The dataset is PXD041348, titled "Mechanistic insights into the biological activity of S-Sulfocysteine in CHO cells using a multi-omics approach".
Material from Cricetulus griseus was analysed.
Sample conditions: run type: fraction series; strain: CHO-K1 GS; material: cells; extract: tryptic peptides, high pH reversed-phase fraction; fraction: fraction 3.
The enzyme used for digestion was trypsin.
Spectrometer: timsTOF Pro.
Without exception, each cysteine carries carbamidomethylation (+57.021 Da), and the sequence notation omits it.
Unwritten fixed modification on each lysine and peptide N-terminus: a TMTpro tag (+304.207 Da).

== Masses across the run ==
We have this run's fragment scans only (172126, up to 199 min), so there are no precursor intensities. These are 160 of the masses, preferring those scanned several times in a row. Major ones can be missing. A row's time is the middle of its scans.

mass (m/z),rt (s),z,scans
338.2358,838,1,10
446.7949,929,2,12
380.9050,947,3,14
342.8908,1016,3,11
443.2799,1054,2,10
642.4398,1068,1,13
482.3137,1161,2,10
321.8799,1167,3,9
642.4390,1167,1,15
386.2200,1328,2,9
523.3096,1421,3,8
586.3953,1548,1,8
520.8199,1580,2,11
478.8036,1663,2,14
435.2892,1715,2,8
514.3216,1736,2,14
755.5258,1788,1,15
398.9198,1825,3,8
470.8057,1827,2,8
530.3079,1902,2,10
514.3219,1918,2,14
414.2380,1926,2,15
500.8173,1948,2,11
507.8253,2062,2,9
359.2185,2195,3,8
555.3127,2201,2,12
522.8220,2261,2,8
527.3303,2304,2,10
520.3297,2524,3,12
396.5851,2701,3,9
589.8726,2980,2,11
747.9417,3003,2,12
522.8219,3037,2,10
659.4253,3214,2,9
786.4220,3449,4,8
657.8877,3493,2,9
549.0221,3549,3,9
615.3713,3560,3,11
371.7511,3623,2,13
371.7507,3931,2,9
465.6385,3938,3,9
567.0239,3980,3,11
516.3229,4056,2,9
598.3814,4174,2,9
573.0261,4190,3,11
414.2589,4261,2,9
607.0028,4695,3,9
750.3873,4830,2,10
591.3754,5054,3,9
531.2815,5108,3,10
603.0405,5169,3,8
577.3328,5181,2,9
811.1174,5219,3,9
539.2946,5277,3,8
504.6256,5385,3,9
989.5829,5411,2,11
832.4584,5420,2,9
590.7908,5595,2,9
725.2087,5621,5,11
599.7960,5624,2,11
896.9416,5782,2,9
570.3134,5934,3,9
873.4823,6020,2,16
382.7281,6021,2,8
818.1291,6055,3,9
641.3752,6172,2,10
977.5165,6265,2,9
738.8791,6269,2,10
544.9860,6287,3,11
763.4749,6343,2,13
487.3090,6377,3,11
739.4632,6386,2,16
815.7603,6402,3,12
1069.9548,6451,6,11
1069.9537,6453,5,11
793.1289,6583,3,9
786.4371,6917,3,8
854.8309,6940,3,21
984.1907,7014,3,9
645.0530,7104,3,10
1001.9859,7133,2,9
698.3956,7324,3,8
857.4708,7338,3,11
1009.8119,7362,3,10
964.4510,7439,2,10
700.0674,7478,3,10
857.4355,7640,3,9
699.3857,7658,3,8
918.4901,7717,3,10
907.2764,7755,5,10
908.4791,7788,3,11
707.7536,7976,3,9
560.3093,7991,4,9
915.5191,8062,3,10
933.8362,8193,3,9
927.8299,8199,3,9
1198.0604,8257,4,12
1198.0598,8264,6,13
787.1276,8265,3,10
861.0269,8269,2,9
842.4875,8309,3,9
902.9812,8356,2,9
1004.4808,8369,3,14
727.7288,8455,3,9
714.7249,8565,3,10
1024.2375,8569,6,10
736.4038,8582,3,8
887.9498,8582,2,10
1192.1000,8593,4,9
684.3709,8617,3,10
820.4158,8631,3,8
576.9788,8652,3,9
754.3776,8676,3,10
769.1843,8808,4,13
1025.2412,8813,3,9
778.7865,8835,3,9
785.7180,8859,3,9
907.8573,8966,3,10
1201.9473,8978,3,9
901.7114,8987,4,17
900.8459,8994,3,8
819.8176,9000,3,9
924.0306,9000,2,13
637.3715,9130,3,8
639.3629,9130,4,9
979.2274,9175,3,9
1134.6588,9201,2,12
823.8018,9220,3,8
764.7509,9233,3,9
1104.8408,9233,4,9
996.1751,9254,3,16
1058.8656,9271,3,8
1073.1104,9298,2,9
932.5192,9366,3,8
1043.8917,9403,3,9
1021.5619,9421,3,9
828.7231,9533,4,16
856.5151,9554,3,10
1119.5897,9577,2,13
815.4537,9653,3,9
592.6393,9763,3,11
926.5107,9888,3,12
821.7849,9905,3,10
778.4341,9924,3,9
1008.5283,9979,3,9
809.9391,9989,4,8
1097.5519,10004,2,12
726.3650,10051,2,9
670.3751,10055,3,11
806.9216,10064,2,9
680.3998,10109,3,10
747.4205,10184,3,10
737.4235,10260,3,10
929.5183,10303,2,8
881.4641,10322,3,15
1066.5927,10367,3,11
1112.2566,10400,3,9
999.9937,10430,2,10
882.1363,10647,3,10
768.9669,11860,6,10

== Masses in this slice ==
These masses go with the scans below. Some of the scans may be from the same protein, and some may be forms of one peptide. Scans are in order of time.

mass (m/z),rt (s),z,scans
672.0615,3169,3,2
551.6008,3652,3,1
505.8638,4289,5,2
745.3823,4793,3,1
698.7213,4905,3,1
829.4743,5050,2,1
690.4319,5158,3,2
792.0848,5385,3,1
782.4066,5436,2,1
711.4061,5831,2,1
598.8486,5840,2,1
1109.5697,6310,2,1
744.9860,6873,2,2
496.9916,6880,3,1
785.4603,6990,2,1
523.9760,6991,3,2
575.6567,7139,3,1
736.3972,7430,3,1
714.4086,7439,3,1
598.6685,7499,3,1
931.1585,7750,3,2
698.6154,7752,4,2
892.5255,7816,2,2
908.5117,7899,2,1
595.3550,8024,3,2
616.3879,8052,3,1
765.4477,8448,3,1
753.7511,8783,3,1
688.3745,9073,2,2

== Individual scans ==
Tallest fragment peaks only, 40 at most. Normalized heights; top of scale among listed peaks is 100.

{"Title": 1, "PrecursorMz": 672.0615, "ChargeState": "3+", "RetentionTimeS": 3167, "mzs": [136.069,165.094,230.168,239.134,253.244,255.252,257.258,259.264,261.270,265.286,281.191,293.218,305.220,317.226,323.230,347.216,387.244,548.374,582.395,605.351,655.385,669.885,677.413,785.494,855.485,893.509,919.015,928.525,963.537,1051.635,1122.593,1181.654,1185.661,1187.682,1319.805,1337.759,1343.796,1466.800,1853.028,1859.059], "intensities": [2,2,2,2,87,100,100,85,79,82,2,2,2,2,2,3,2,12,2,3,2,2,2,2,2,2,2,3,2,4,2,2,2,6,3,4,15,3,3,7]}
Peak labels: 548.374 is y2, 1051.635 is b5, 1337.759 is b8, 605.351 is b7 2+, 1466.800 is b9, 677.413 is y3, 963.537 is y6
Proposed peptide: KAAGDASQEPK
How sure: strong, 90%
Source protein: LOW QUALITY PROTEIN: high mobility group nucleosome-binding domain-containing protein 5-like isoform X2 (LOC100757064, A0A9J7HDZ3)

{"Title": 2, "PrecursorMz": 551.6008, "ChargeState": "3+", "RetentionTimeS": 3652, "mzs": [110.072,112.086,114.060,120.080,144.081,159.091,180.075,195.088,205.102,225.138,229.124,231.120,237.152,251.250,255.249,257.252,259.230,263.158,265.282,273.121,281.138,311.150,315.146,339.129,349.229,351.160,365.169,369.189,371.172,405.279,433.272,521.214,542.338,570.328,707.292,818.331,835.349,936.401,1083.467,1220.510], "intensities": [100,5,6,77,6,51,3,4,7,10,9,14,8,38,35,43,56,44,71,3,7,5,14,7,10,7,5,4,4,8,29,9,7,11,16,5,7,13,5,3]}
Peak labels: 110.072 is imm H, 120.080 is imm F, 159.091 is imm W, 433.272 is b1, 707.292 is y5, 315.146 is int QW, 936.401 is y7, 570.328 is b2, 521.214 is y4, 405.279 is a1, 835.349 is y6, 542.338 is a2, 1083.467 is y8, 112.086 is imm R-NH3, 818.331 is y6-NH3, 273.121 is y2-NH3, 1220.510 is y9
Proposed peptide: QHFTQWCADR
How sure: very strong, 99%
Source protein: Deoxynucleoside triphosphate triphosphohydrolase SAMHD1 (A0A8C2M3H4)

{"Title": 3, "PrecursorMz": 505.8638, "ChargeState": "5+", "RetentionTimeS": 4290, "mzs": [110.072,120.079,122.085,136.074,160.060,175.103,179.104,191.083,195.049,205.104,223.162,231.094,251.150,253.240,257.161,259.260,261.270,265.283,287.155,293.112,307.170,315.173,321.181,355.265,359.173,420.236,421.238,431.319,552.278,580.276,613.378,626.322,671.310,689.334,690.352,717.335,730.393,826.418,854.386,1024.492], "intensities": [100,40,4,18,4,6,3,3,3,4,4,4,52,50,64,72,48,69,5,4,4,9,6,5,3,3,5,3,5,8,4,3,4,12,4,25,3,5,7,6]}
Peak labels: 110.072 is imm H, 120.079 is imm F, 717.335 is b3, 136.074 is imm Y, 689.334 is a3, 580.276 is b2, 854.386 is b4, 1024.492 is b6, 552.278 is a2, 690.352 is b9 2+, 420.236 is b1, 359.173 is b3 2+
Proposed peptide: DCHHLGIQNNFDYKR
How sure: strong, 90%
Source protein: Deoxynucleoside triphosphate triphosphohydrolase SAMHD1 (A0A8C2M3H4)

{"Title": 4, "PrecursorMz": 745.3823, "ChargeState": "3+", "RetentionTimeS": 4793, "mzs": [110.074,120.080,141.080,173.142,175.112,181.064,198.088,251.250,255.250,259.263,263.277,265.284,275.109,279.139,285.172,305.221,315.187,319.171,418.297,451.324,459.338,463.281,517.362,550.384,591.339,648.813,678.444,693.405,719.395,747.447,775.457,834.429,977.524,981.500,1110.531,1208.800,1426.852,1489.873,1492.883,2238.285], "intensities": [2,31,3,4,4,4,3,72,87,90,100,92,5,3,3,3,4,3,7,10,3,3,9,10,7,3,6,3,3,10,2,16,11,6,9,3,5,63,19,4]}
Peak labels: 120.080 is imm F, 834.429 is b5, 451.324 is y1, 550.384 is y2, 1110.531 is b7, 591.339 is b3, 981.500 is b6, 678.444 is y3, 463.281 is b2, 719.395 is b4, 775.457 is y4-NH3
Proposed peptide: ASQQDFENAM(ox)NQVK
How sure: strong, 90%
Source protein: Enoyl-CoA delta isomerase 2 (H671_3g10498, A0A061I6T9)

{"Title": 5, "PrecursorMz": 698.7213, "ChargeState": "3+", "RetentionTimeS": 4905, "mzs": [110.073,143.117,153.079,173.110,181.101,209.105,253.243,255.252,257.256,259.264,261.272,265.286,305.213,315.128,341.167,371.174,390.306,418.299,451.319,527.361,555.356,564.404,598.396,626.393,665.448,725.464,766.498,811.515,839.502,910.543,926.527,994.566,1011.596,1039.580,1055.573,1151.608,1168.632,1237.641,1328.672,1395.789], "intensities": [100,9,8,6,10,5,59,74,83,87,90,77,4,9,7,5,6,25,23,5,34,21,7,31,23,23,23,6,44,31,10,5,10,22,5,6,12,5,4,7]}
Peak labels: 110.073 is imm H, 839.502 is b5, 555.356 is b2, 626.393 is b3, 910.543 is b6, 418.299 is b1, 725.464 is b4, 766.498 is y4, 665.448 is y3, 451.319 is y1, 1039.580 is b7, 564.404 is y2, 1168.632 is b8, 926.527 is y5, 315.128 is int NAE, 598.396 is a3, 390.306 is a1, 1151.608 is b8-NH3, 811.515 is a5, 209.105 is int HA, 1237.641 is y8-H2O, 527.361 is a2, 1055.573 is y6, 305.213 is cleaved tag, 1328.672 is b9
Proposed peptide: LHAVNAEECTTLK
How sure: very strong, 99%
Source protein: Enoyl-CoA delta isomerase 2 (H671_3g10498, A0A061I6T9)

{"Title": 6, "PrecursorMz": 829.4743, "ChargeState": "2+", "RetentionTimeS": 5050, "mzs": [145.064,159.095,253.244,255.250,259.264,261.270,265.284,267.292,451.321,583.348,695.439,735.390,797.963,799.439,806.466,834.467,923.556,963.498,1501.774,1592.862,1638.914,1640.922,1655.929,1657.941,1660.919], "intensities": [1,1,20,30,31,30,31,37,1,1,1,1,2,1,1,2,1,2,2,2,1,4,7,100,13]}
Peak labels: 1657.941 is prec, 834.467 is b5, 963.498 is b6, 806.466 is y4-H2O, 923.556 is y5, 735.390 is b4, 451.321 is y1, 695.439 is y3
Proposed peptide: SQSQVELMK
How sure: moderate, 75%
Runners-up: something unlisted, very weak, 25%
Source protein: Deoxynucleoside triphosphate triphosphohydrolase SAMHD1 (A0A8C2M3H4), if the peptide is right

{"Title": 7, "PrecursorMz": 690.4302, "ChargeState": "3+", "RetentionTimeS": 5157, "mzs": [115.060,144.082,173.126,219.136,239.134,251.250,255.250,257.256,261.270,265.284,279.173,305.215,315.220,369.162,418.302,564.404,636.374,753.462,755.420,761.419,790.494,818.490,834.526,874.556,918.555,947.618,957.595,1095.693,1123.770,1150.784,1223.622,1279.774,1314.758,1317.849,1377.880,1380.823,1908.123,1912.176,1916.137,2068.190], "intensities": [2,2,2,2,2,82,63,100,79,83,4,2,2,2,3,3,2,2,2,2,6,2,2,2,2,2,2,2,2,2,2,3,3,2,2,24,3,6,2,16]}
Peak labels: 790.494 is y4, 564.404 is y2, 1279.774 is b6, 305.215 is cleaved tag, 918.555 is y5
Proposed peptide: TLAEKQPELK
How sure: strong, 90%
Source protein: Deoxynucleoside triphosphate triphosphohydrolase SAMHD1 (A0A8C2M3H4)

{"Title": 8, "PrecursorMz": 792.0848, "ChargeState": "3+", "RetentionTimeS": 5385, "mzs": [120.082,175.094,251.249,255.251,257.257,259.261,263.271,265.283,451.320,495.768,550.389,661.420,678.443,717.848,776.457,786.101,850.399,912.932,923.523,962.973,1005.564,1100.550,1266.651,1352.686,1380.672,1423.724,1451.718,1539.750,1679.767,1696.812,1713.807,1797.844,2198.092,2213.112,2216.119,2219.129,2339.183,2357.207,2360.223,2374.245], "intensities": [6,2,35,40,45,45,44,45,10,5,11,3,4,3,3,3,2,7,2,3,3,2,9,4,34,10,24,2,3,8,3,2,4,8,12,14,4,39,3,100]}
Against scan 4, the neutral mass is about 140.11 Da heavier. Recurring here: scan 4's y1, y2 and y3.
Peak labels: 2374.245 is prec, 1380.672 is b9, 1451.718 is b10, 550.389 is y2, 1423.724 is a10, 451.320 is y1, 1266.651 is b8, 1696.812 is b12, 912.932 is b13 2+, 120.082 is imm F, 495.768 is b6 2+, 1352.686 is a9, 678.443 is y3, 717.848 is b10-NH3 2+, 661.420 is y3-NH3, 1679.767 is b12-NH3, 923.523 is y5
Proposed peptide: RASQQDFENAMNQVK
How sure: very strong, 99%
Source protein: Enoyl-CoA delta isomerase 2 (H671_3g10498, A0A061I6T9)

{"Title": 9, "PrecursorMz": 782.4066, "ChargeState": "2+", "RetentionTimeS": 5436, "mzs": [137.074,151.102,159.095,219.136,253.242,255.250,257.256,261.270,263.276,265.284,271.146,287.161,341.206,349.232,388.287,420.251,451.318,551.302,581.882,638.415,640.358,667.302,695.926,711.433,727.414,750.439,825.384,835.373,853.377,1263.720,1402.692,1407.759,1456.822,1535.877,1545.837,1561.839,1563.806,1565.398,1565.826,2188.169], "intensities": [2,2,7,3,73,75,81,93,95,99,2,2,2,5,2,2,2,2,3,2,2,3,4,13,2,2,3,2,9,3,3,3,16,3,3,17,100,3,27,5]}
Peak labels: 1563.806 is prec, 711.433 is y3, 853.377 is b4, 667.302 is b3, 825.384 is a4, 835.373 is b4-H2O, 451.318 is y1
Proposed peptide: DCSWPYK
How sure: strong, 90%
Source protein: Deoxynucleoside triphosphate triphosphohydrolase SAMHD1 (A0A8C2M3H4)

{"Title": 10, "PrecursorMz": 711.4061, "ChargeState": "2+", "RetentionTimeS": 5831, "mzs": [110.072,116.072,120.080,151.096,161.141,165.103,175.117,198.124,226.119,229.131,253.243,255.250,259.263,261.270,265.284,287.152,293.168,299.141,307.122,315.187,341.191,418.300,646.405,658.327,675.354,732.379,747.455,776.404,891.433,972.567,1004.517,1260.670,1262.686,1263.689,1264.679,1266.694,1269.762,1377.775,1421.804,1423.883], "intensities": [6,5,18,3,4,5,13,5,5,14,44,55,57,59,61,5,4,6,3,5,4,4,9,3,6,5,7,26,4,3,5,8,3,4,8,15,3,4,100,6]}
Peak labels: 1421.804 is prec, 776.404 is y6, 120.080 is imm F, 175.117 is y1, 646.405 is b3, 747.455 is b4, 675.354 is y5, 1004.517 is y8, 891.433 is y7, 418.300 is b1, 658.327 is y5-NH3, 972.567 is b6
Proposed peptide: IIDTPQFQR
How sure: very strong, 99%
Source protein: Deoxynucleoside triphosphate triphosphohydrolase SAMHD1 (A0A8C2M3H4)

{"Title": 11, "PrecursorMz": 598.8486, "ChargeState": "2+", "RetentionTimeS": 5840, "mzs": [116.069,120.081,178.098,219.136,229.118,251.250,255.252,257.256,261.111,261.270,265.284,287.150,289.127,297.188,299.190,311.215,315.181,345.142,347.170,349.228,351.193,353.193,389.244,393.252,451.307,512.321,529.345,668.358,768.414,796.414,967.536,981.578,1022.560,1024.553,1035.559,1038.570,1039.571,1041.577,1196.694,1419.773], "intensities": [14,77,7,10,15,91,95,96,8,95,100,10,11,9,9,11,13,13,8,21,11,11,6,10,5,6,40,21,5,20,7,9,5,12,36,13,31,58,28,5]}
Peak labels: 120.081 is imm F, 529.345 is y4, 1196.694 is prec, 668.358 is b3, 796.414 is b4, 512.321 is y4-NH3
Proposed peptide: FTDQLIR
How sure: strong, 90%
Source protein: Deoxynucleoside triphosphate triphosphohydrolase SAMHD1 (A0A8C2M3H4)

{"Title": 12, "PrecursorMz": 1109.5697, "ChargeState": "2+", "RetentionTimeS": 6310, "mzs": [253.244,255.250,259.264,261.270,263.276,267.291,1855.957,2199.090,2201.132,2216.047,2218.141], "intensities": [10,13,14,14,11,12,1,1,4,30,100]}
Peak labels: 2218.141 is prec
Proposed peptide: ASQQDFENAMNQVK
How sure: weak, 60%
Runners-up: something unlisted, weak, 40%
Source protein: Enoyl-CoA delta isomerase 2 (H671_3g10498, A0A061I6T9), if the peptide is right

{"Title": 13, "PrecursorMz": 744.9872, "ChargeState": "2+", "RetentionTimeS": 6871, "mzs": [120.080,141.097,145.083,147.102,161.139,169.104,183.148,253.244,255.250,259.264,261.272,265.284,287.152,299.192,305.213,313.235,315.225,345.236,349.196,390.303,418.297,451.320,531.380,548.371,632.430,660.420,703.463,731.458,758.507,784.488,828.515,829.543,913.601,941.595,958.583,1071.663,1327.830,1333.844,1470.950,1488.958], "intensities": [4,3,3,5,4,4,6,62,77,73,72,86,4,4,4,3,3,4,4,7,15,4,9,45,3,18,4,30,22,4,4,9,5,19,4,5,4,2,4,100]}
Peak labels: 1488.958 is prec, 548.371 is y2, 731.458 is b4, 758.507 is y4, 941.595 is b6, 660.420 is b3, 418.297 is b1, 531.380 is b2, 829.543 is y5, 390.303 is a1, 1071.663 is y7, 913.601 is a6, 958.583 is y6, 703.463 is a4, 305.213 is cleaved tag, 451.320 is y1, 828.515 is b5, 632.430 is a3
Proposed peptide: IIEAPIPK
How sure: very strong, 99%
Source protein: LOW QUALITY PROTEIN: high mobility group nucleosome-binding domain-containing protein 5-like isoform X2 (LOC100757064, A0A9J7HDZ3)

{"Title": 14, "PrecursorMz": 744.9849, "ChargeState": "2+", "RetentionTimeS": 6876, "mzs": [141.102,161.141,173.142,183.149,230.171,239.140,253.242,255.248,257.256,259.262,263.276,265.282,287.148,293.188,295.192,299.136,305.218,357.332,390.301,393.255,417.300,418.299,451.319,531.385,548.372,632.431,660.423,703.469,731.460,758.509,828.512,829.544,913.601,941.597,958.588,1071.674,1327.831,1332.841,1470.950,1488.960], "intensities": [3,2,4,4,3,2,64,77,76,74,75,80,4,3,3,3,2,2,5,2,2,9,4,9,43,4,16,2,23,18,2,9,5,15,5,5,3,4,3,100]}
Same precursor as scan 13 and at about the same time. Recurring here: that scan's b5, b6, y1, y2, y4, y5, y6 and y7.
Peak labels: 1488.960 is prec, 548.372 is y2, 731.460 is b4, 758.509 is y4, 660.423 is b3, 941.597 is b6, 418.299 is b1, 829.544 is y5, 531.385 is b2, 1071.674 is y7, 390.301 is a1, 958.588 is y6, 913.601 is a6, 451.319 is y1, 632.431 is a3, 703.469 is a4, 828.512 is b5
Proposed peptide: IIEAPIPK
How sure: very strong, 99%
Source protein: LOW QUALITY PROTEIN: high mobility group nucleosome-binding domain-containing protein 5-like isoform X2 (LOC100757064, A0A9J7HDZ3)

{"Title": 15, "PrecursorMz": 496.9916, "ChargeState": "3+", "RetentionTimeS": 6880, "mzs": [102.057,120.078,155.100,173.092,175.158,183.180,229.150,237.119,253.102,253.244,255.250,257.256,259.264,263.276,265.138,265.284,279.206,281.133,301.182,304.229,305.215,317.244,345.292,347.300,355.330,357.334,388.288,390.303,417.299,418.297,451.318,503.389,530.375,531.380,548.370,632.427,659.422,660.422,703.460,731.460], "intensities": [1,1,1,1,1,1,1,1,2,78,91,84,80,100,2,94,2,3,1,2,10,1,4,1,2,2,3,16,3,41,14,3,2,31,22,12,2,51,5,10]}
The same neutral mass as scan 14, in a different charge state and at about the same time. Recurring here: that scan's b1, b2, b3, b4, y1 and y2.
Peak labels: 660.422 is b3, 418.297 is b1, 531.380 is b2, 548.370 is y2, 390.303 is a1, 451.318 is y1, 632.427 is a3, 731.460 is b4, 305.215 is cleaved tag, 703.460 is a4, 503.389 is a2
Proposed peptide: IIEAPIPK
How sure: very strong, 99%
Source protein: LOW QUALITY PROTEIN: high mobility group nucleosome-binding domain-containing protein 5-like isoform X2 (LOC100757064, A0A9J7HDZ3)

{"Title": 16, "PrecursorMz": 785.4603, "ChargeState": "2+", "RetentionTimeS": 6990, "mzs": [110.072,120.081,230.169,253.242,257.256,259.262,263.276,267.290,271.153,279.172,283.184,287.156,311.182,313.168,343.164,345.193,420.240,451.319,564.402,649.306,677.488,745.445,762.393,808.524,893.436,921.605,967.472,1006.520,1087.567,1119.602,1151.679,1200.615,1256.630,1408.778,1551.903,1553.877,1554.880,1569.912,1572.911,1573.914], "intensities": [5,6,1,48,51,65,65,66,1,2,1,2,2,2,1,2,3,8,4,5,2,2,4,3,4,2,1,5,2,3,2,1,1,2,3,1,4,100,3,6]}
Peak labels: 1569.912 is prec, 451.319 is y1, 1006.520 is b6, 649.306 is b3, 893.436 is b5, 564.402 is y2, 762.393 is b4, 808.524 is y4, 420.240 is b1, 1119.602 is b7, 921.605 is y5, 677.488 is y3
Proposed peptide: DNDIMLIK
How sure: strong, 85%
Runners-up: something unlisted, very weak, 15%
Source protein: trypsin (I79_011403, G3HL18)

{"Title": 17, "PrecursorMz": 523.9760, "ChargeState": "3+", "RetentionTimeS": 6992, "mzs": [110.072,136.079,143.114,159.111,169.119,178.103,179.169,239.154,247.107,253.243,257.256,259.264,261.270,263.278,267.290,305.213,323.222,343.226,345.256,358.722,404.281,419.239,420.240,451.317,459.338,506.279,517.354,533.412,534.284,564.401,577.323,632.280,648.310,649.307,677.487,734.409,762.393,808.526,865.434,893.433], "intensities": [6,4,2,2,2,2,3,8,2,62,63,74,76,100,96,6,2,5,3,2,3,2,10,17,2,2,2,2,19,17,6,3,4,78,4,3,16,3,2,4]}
The same neutral mass as scan 16, at another charge and at about the same time. Recurring here: scan 16's b1, b3, b4, b5, y1, y2, y3 and y4.
Peak labels: 649.307 is b3, 534.284 is b2, 451.317 is y1, 564.401 is y2, 762.393 is b4, 420.240 is b1, 305.213 is cleaved tag, 893.433 is b5, 677.487 is y3, 632.280 is b3-NH3, 808.526 is y4, 865.434 is a5
Proposed peptide: DNDIMLIK
How sure: very strong, 99%
Source protein: trypsin (I79_011403, G3HL18)

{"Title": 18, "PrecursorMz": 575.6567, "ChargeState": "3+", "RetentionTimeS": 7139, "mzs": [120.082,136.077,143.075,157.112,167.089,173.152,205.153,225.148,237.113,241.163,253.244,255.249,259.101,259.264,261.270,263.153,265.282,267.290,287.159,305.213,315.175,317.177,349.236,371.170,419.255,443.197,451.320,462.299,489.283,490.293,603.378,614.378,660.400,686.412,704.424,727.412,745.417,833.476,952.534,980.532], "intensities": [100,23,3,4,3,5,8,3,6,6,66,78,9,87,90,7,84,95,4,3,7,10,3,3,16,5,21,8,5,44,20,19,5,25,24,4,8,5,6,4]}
Peak labels: 120.082 is imm F, 490.293 is b2, 686.412 is b4-H2O, 704.424 is b4, 136.077 is imm Y, 451.320 is y1, 603.378 is b3, 614.378 is y2, 419.255 is b1, 745.417 is y3, 462.299 is a2, 952.534 is a6, 833.476 is b5-H2O, 727.412 is y3-H2O, 980.532 is b6, 305.213 is cleaved tag
Proposed peptide: NALTFEMYK
How sure: very strong, 99%
Source protein: Enoyl-CoA delta isomerase 2 (H671_3g10498, A0A061I6T9)

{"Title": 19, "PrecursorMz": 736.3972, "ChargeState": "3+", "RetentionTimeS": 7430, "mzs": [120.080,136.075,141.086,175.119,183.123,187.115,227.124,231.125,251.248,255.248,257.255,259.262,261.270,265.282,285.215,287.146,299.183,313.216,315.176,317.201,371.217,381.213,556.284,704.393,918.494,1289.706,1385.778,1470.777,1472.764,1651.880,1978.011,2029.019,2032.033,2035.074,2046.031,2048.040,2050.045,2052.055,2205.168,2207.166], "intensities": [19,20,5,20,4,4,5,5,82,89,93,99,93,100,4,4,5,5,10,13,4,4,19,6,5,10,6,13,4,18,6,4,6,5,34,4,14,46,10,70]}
Peak labels: 2207.166 is prec, 136.075 is imm Y, 175.119 is y1, 556.284 is y4, 120.080 is imm F, 1651.880 is b9, 1289.706 is y7, 704.393 is b4, 918.494 is b6
Proposed peptide: NGIDVDKWDYFAR
How sure: strong, 90%
Source protein: Deoxynucleoside triphosphate triphosphohydrolase SAMHD1 (A0A8C2M3H4)

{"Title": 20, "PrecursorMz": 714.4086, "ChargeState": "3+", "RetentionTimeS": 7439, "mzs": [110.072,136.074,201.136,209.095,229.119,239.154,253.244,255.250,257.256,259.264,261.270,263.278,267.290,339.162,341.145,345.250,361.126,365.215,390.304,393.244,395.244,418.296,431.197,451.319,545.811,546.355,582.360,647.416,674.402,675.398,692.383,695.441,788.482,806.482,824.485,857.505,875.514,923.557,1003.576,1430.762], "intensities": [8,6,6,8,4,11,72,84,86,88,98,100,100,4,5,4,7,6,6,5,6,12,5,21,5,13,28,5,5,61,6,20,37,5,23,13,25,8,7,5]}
Peak labels: 675.398 is b3, 788.482 is b4, 582.360 is y2, 875.514 is b5, 824.485 is y4, 451.319 is y1, 695.441 is y3, 546.355 is b2, 857.505 is b5-H2O, 418.296 is b1, 923.557 is y5, 1003.576 is b6, 390.304 is a1, 806.482 is y4-H2O
Proposed peptide: IQELSQSQVELMK
How sure: very strong, 99%
Source protein: Deoxynucleoside triphosphate triphosphohydrolase SAMHD1 (A0A8C2M3H4)

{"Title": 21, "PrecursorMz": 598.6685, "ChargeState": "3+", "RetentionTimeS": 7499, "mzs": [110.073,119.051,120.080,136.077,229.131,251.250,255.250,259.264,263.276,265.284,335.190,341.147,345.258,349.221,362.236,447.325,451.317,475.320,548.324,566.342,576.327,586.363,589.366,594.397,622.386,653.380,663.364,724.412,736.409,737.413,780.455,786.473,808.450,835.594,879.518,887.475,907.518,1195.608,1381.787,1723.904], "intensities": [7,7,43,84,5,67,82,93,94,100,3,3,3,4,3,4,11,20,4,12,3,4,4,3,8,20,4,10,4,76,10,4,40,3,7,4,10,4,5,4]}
Peak labels: 136.077 is imm Y, 737.413 is b4, 120.080 is imm F, 808.450 is b5, 653.380 is y3, 475.320 is b2, 566.342 is y2, 451.317 is y1, 780.455 is a5, 907.518 is b6, 724.412 is y4, 622.386 is b3, 879.518 is a6, 887.475 is y5, 447.325 is a2, 594.397 is a3, 362.236 is b1
Proposed peptide: GLFDAVYASDK
How sure: very strong, 99%
Source protein: Enoyl-CoA delta isomerase 2 (H671_3g10498, A0A061I6T9)

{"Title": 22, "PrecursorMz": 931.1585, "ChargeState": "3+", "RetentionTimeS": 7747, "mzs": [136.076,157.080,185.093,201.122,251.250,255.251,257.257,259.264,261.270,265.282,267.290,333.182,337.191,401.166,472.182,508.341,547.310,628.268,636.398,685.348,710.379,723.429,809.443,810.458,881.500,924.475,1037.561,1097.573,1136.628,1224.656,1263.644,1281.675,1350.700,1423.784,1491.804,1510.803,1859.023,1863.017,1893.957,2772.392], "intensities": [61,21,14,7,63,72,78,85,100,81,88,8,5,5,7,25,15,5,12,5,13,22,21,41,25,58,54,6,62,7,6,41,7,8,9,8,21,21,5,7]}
Peak labels: 1136.628 is b7, 136.076 is imm Y, 924.475 is b5, 1037.561 is b6, 810.458 is y5, 1281.675 is y10, 881.500 is y6, 508.341 is y2, 723.429 is y4, 809.443 is b4, 547.310 is b2, 185.093 is int SP, 710.379 is b3, 636.398 is y3, 1423.784 is b10, 1510.803 is b11, 201.122 is int SL, 1097.573 is y8, 1263.644 is y10-H2O, 1893.957 is b15-NH3, 401.166 is int PSSE
Proposed peptide: QNYVDLVSSLSPSSEASSQGK
How sure: very strong, 99%
Source protein: Enoyl-CoA delta isomerase 2 (H671_3g10498, A0A061I6T9)

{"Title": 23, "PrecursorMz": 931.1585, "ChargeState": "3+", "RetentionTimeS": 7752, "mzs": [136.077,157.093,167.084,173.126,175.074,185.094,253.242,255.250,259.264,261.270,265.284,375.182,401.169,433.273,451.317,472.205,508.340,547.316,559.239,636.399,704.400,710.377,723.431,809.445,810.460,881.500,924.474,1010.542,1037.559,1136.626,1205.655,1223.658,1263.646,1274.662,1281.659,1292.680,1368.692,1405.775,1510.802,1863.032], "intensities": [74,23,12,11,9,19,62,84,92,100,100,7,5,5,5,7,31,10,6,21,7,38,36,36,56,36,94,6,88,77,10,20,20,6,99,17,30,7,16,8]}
The same precursor as scan 22 and at about the same time. The peaks in common include scan 22's b7, b11, y2, y3, y4, y5, y6 and y10.
Peak labels: 1281.659 is y10, 924.474 is b5, 1037.559 is b6, 1136.626 is b7, 136.077 is imm Y, 810.460 is y5, 710.377 is b3, 723.431 is y4, 881.500 is y6, 809.445 is b4, 508.340 is y2, 1368.692 is y11, 636.399 is y3, 1223.658 is b8, 1263.646 is y10-H2O, 1292.680 is b9-H2O, 1510.802 is b11, 547.316 is b2, 1205.655 is b8-H2O, 472.205 is int PSSEA, 1405.775 is b10-H2O, 1010.542 is y7, 559.239 is int PSSEAS, 451.317 is y1, 433.273 is b1, 401.169 is int PSSE
Proposed peptide: QNYVDLVSSLSPSSEASSQGK
How sure: very strong, 99%
Source protein: Enoyl-CoA delta isomerase 2 (H671_3g10498, A0A061I6T9)

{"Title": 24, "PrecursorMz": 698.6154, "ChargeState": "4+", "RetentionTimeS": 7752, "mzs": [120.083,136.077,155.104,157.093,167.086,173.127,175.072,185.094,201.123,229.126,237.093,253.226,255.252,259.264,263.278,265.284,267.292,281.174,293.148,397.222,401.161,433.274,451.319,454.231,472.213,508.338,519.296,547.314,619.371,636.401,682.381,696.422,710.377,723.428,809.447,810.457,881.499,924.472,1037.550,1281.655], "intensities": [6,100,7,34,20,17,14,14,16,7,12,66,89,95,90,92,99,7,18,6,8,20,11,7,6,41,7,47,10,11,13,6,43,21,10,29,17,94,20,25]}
The same neutral mass as scan 22, at another charge and at about the same time. The peaks in common include that scan's b5, b6, y2, y3, y4, y5, y6 and y10.
Peak labels: 136.077 is imm Y, 924.472 is b5, 547.314 is b2, 710.377 is b3, 508.338 is y2, 810.457 is y5, 1281.655 is y10, 723.428 is y4, 1037.550 is b6, 433.274 is b1, 173.127 is int SL-CO, 881.499 is y6, 201.123 is int SL, 175.072 is int SS, 682.381 is a3, 636.401 is y3, 451.319 is y1, 619.371 is y3-NH3, 809.447 is b4, 397.222 is y5-NH3 2+
Proposed peptide: QNYVDLVSSLSPSSEASSQGK
How sure: very strong, 99%
Source protein: Enoyl-CoA delta isomerase 2 (H671_3g10498, A0A061I6T9)

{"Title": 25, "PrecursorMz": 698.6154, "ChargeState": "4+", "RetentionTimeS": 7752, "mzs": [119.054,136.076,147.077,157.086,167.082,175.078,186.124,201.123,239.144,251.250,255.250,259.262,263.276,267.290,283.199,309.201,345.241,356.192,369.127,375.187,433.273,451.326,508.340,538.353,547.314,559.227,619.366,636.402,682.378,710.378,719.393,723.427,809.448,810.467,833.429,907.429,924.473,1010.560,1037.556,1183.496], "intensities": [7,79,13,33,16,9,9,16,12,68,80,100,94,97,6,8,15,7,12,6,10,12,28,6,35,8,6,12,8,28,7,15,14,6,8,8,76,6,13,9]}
Same precursor as scan 24 and at about the same time. The peaks in common include that scan's b4, b5, b6, y1, y2, y3, y4 and y5.
Peak labels: 136.076 is imm Y, 924.473 is b5, 547.314 is b2, 508.340 is y2, 710.378 is b3, 723.427 is y4, 809.448 is b4, 1037.556 is b6, 451.326 is y1, 636.402 is y3, 433.273 is b1, 682.378 is a3, 375.187 is int SSLS, 810.467 is y5, 619.366 is y3-NH3
Proposed peptide: QNYVDLVSSLSPSSEASSQGK
How sure: very strong, 99%
Source protein: Enoyl-CoA delta isomerase 2 (H671_3g10498, A0A061I6T9)

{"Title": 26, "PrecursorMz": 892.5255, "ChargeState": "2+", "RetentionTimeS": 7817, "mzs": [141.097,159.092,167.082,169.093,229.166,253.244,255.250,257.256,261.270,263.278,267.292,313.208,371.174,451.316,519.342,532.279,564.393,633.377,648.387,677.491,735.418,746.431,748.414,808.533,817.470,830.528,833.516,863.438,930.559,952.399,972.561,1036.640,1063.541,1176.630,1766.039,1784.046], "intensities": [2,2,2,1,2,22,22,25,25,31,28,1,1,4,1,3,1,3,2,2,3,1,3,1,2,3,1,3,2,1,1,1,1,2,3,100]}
Compared with scan 17, this peptide measures about 214.13 Da heavier. The peaks in common include that scan's y1, y2, y3 and y4. Moved by the same mass: scan 17's b2 to 748.414 (b4 here), b3 to 863.438 (b5 here).
Peak labels: 1784.046 is prec, 451.316 is y1, 748.414 is b4, 863.438 is b5, 677.491 is y3, 564.393 is y2, 1036.640 is y6, 808.533 is y4, 519.342 is b2
Proposed peptide: TLDNDIMLIK
How sure: strong, 90%
Source protein: trypsin (I79_011403, G3HL18)

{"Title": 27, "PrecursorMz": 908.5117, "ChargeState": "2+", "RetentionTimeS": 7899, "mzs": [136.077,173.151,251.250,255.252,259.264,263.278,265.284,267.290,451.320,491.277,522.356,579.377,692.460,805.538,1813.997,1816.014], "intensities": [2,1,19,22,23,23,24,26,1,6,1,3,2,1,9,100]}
Peak labels: 1816.014 is prec, 491.277 is b2, 579.377 is y3, 692.460 is y4, 136.077 is imm Y, 522.356 is y2, 451.320 is y1, 805.538 is y5
Proposed peptide: ADPYMEILGAK
How sure: strong, 90%
Source protein: Deoxynucleoside triphosphate triphosphohydrolase SAMHD1 (A0A8C2M3H4)

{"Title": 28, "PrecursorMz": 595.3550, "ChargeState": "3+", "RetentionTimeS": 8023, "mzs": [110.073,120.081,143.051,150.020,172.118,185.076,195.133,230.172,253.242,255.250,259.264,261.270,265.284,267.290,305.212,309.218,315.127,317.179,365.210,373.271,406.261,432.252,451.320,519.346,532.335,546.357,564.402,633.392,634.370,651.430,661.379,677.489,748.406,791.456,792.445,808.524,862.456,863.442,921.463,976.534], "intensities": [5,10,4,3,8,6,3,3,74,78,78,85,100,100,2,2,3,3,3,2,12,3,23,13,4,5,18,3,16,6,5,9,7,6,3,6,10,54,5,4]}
Same neutral mass as scan 26, in a different charge state, but 3 min later. Recurring here: that scan's b2, b4, b5, y1, y2, y3 and y4.
Peak labels: 863.442 is b5, 451.320 is y1, 564.402 is y2, 634.370 is b3, 519.346 is b2, 406.261 is b1, 677.489 is y3, 748.406 is b4, 808.524 is y4, 976.534 is b6, 305.212 is cleaved tag
Proposed peptide: TLDNDIMLIK
How sure: very strong, 99%
Source protein: trypsin (I79_011403, G3HL18)

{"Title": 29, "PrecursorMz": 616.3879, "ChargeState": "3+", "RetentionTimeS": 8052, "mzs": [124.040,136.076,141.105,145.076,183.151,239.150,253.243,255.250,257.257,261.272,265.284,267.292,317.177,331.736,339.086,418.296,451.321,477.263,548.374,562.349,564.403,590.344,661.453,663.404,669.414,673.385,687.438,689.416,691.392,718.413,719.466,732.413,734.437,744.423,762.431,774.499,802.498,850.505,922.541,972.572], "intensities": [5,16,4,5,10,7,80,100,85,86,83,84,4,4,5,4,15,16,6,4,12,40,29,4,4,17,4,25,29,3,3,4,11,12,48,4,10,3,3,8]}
Peak labels: 762.431 is b5, 590.344 is b3, 661.453 is y3, 691.392 is b4, 673.385 is b4-H2O, 477.263 is b2, 451.321 is y1, 744.423 is b5-H2O, 564.403 is y2, 734.437 is a5, 972.572 is b7, 562.349 is a3
Proposed peptide: GDITAPLITPLK
How sure: very strong, 99%
Source protein: Deoxynucleoside triphosphate triphosphohydrolase SAMHD1 (A0A8C2M3H4)

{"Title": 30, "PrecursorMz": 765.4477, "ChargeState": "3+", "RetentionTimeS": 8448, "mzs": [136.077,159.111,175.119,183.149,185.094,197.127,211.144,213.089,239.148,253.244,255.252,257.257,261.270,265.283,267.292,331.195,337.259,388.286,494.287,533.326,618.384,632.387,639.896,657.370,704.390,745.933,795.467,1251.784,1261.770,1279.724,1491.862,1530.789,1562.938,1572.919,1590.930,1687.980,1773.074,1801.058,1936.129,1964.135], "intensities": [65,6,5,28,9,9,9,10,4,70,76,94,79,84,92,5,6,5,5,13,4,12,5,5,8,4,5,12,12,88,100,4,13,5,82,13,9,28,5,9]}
Peak labels: 1491.862 is b8, 1590.930 is b9, 136.077 is imm Y, 1801.058 is b11, 533.326 is b2, 1562.938 is a9, 1687.980 is b10, 1261.770 is b6-H2O, 632.387 is b3, 1773.074 is a11, 1964.135 is b12, 704.390 is y6, 331.195 is y3, 1936.129 is a12, 1572.919 is b9-H2O
Proposed peptide: DIVNTKPDVPLYAQL
How sure: very strong, 99%
Source protein: Deoxynucleoside triphosphate triphosphohydrolase SAMHD1 (A0A8C2M3H4)

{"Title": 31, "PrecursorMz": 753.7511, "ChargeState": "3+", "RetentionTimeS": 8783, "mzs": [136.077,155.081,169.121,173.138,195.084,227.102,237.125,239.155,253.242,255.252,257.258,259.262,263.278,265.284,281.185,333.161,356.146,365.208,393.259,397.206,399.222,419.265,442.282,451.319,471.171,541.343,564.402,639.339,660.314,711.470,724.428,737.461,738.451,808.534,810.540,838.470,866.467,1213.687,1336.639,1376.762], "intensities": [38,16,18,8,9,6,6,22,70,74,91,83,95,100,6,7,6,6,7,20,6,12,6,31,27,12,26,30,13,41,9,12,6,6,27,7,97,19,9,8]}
Peak labels: 866.467 is b5, 711.470 is y3, 136.077 is imm Y, 451.319 is y1, 639.339 is b3, 810.540 is y4, 471.171 is int PEED, 564.402 is y2, 1336.639 is b9, 1376.762 is y9-NH3, 838.470 is a5, 356.146 is int PEE
Proposed peptide: NYGLNPEEDIVFIK
How sure: very strong, 99%
Source protein: Deoxynucleoside triphosphate triphosphohydrolase SAMHD1 (A0A8C2M3H4)

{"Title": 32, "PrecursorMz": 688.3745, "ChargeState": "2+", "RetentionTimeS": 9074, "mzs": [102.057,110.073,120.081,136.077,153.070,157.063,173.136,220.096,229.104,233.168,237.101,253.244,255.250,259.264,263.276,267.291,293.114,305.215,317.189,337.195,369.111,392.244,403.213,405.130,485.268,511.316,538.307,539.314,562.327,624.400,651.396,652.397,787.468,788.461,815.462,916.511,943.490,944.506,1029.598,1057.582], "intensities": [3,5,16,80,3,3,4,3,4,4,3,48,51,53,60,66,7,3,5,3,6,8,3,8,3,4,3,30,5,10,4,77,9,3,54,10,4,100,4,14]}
Peak labels: 944.506 is b5, 136.077 is imm Y, 652.397 is b3, 815.462 is b4, 539.314 is b2, 120.081 is imm F, 1057.582 is b6, 624.400 is a3, 916.511 is a5, 787.468 is a4, 392.244 is b1, 293.114 is int YE, 1029.598 is a6, 511.316 is a2, 305.215 is cleaved tag, 220.096 is y2
Proposed peptide: SFLYEIVSN
How sure: very strong, 98%
Source protein: Deoxynucleoside triphosphate triphosphohydrolase SAMHD1 (A0A8C2M3H4)

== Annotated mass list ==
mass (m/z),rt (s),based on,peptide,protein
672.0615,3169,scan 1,KAAGDASQEPK,LOW QUALITY PROTEIN: high mobility group nucleosome-binding domain-containing protein 5-like isoform X2 (A0A9J7HDZ3)
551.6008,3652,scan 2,QHFTQWCADR,Deoxynucleoside triphosphate triphosphohydrolase SAMHD1 (A0A8C2M3H4)
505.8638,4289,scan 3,DCHHLGIQNNFDYKR,Deoxynucleoside triphosphate triphosphohydrolase SAMHD1 (A0A8C2M3H4)
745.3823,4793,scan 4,ASQQDFENAM(ox)NQVK,Enoyl-CoA delta isomerase 2 (A0A061I6T9)
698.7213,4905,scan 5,LHAVNAEECTTLK,Enoyl-CoA delta isomerase 2 (A0A061I6T9)
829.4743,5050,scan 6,SQSQVELMK (uncertain),"Deoxynucleoside triphosphate triphosphohydrolase SAMHD1 (A0A8C2M3H4), if the peptide is right"
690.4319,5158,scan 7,TLAEKQPELK,Deoxynucleoside triphosphate triphosphohydrolase SAMHD1 (A0A8C2M3H4)
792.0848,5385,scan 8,RASQQDFENAMNQVK,Enoyl-CoA delta isomerase 2 (A0A061I6T9)
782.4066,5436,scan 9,DCSWPYK,Deoxynucleoside triphosphate triphosphohydrolase SAMHD1 (A0A8C2M3H4)
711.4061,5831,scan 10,IIDTPQFQR,Deoxynucleoside triphosphate triphosphohydrolase SAMHD1 (A0A8C2M3H4)
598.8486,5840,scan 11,FTDQLIR,Deoxynucleoside triphosphate triphosphohydrolase SAMHD1 (A0A8C2M3H4)
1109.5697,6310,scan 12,ASQQDFENAMNQVK (uncertain),"Enoyl-CoA delta isomerase 2 (A0A061I6T9), if the peptide is right"
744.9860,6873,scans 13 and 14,IIEAPIPK,LOW QUALITY PROTEIN: high mobility group nucleosome-binding domain-containing protein 5-like isoform X2 (A0A9J7HDZ3)
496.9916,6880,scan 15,IIEAPIPK,LOW QUALITY PROTEIN: high mobility group nucleosome-binding domain-containing protein 5-like isoform X2 (A0A9J7HDZ3)
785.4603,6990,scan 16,DNDIMLIK,trypsin (G3HL18)
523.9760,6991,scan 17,DNDIMLIK,trypsin (G3HL18)
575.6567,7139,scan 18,NALTFEMYK,Enoyl-CoA delta isomerase 2 (A0A061I6T9)
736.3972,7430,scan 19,NGIDVDKWDYFAR,Deoxynucleoside triphosphate triphosphohydrolase SAMHD1 (A0A8C2M3H4)
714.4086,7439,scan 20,IQELSQSQVELMK,Deoxynucleoside triphosphate triphosphohydrolase SAMHD1 (A0A8C2M3H4)
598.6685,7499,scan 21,GLFDAVYASDK,Enoyl-CoA delta isomerase 2 (A0A061I6T9)
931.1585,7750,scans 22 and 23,QNYVDLVSSLSPSSEASSQGK,Enoyl-CoA delta isomerase 2 (A0A061I6T9)
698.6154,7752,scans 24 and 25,QNYVDLVSSLSPSSEASSQGK,Enoyl-CoA delta isomerase 2 (A0A061I6T9)
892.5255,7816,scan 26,TLDNDIMLIK,trypsin (G3HL18)
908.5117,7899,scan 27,ADPYMEILGAK,Deoxynucleoside triphosphate triphosphohydrolase SAMHD1 (A0A8C2M3H4)
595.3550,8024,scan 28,TLDNDIMLIK,trypsin (G3HL18)
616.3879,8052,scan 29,GDITAPLITPLK,Deoxynucleoside triphosphate triphosphohydrolase SAMHD1 (A0A8C2M3H4)
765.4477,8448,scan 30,DIVNTKPDVPLYAQL,Deoxynucleoside triphosphate triphosphohydrolase SAMHD1 (A0A8C2M3H4)
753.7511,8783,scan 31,NYGLNPEEDIVFIK,Deoxynucleoside triphosphate triphosphohydrolase SAMHD1 (A0A8C2M3H4)
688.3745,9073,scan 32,SFLYEIVSN,Deoxynucleoside triphosphate triphosphohydrolase SAMHD1 (A0A8C2M3H4)

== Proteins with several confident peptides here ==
- Scans 1, 13, 14 and 15: 2 peptides of LOW QUALITY PROTEIN: high mobility group nucleosome-binding domain-containing protein 5-like isoform X2 (LOC100757064, A0A9J7HDZ3). These scans cover residues 66-76 and 146-153 of its 349 residues.
- Scans 2, 3, 7, 9, 10, 11, 19, 20, 27, 29, 30, 31 and 32: 13 peptides of Deoxynucleoside triphosphate triphosphohydrolase SAMHD1 (A0A8C2M3H4). These scans cover residues 140-152, 171-179, 217-226, 292-305, 318-324, 331-339, 342-369, 434-444, 520-534, 586-592, 608-617 and 625-636 of its 657 residues. Scan 6 may belong here too.
- Scans 4, 5, 8, 18, 21, 22, 23, 24 and 25: 6 peptides of Enoyl-CoA delta isomerase 2 (H671_3g10498, A0A061I6T9). These scans cover residues 86-100, 158-178, 211-219, 303-313 and 408-420 of its 442 residues. Scan 12 may belong here too.
- Scans 16, 17, 26 and 28: 2 peptides of trypsin (I79_011403, G3HL18). These scans cover residues 109-118 of its 252 residues.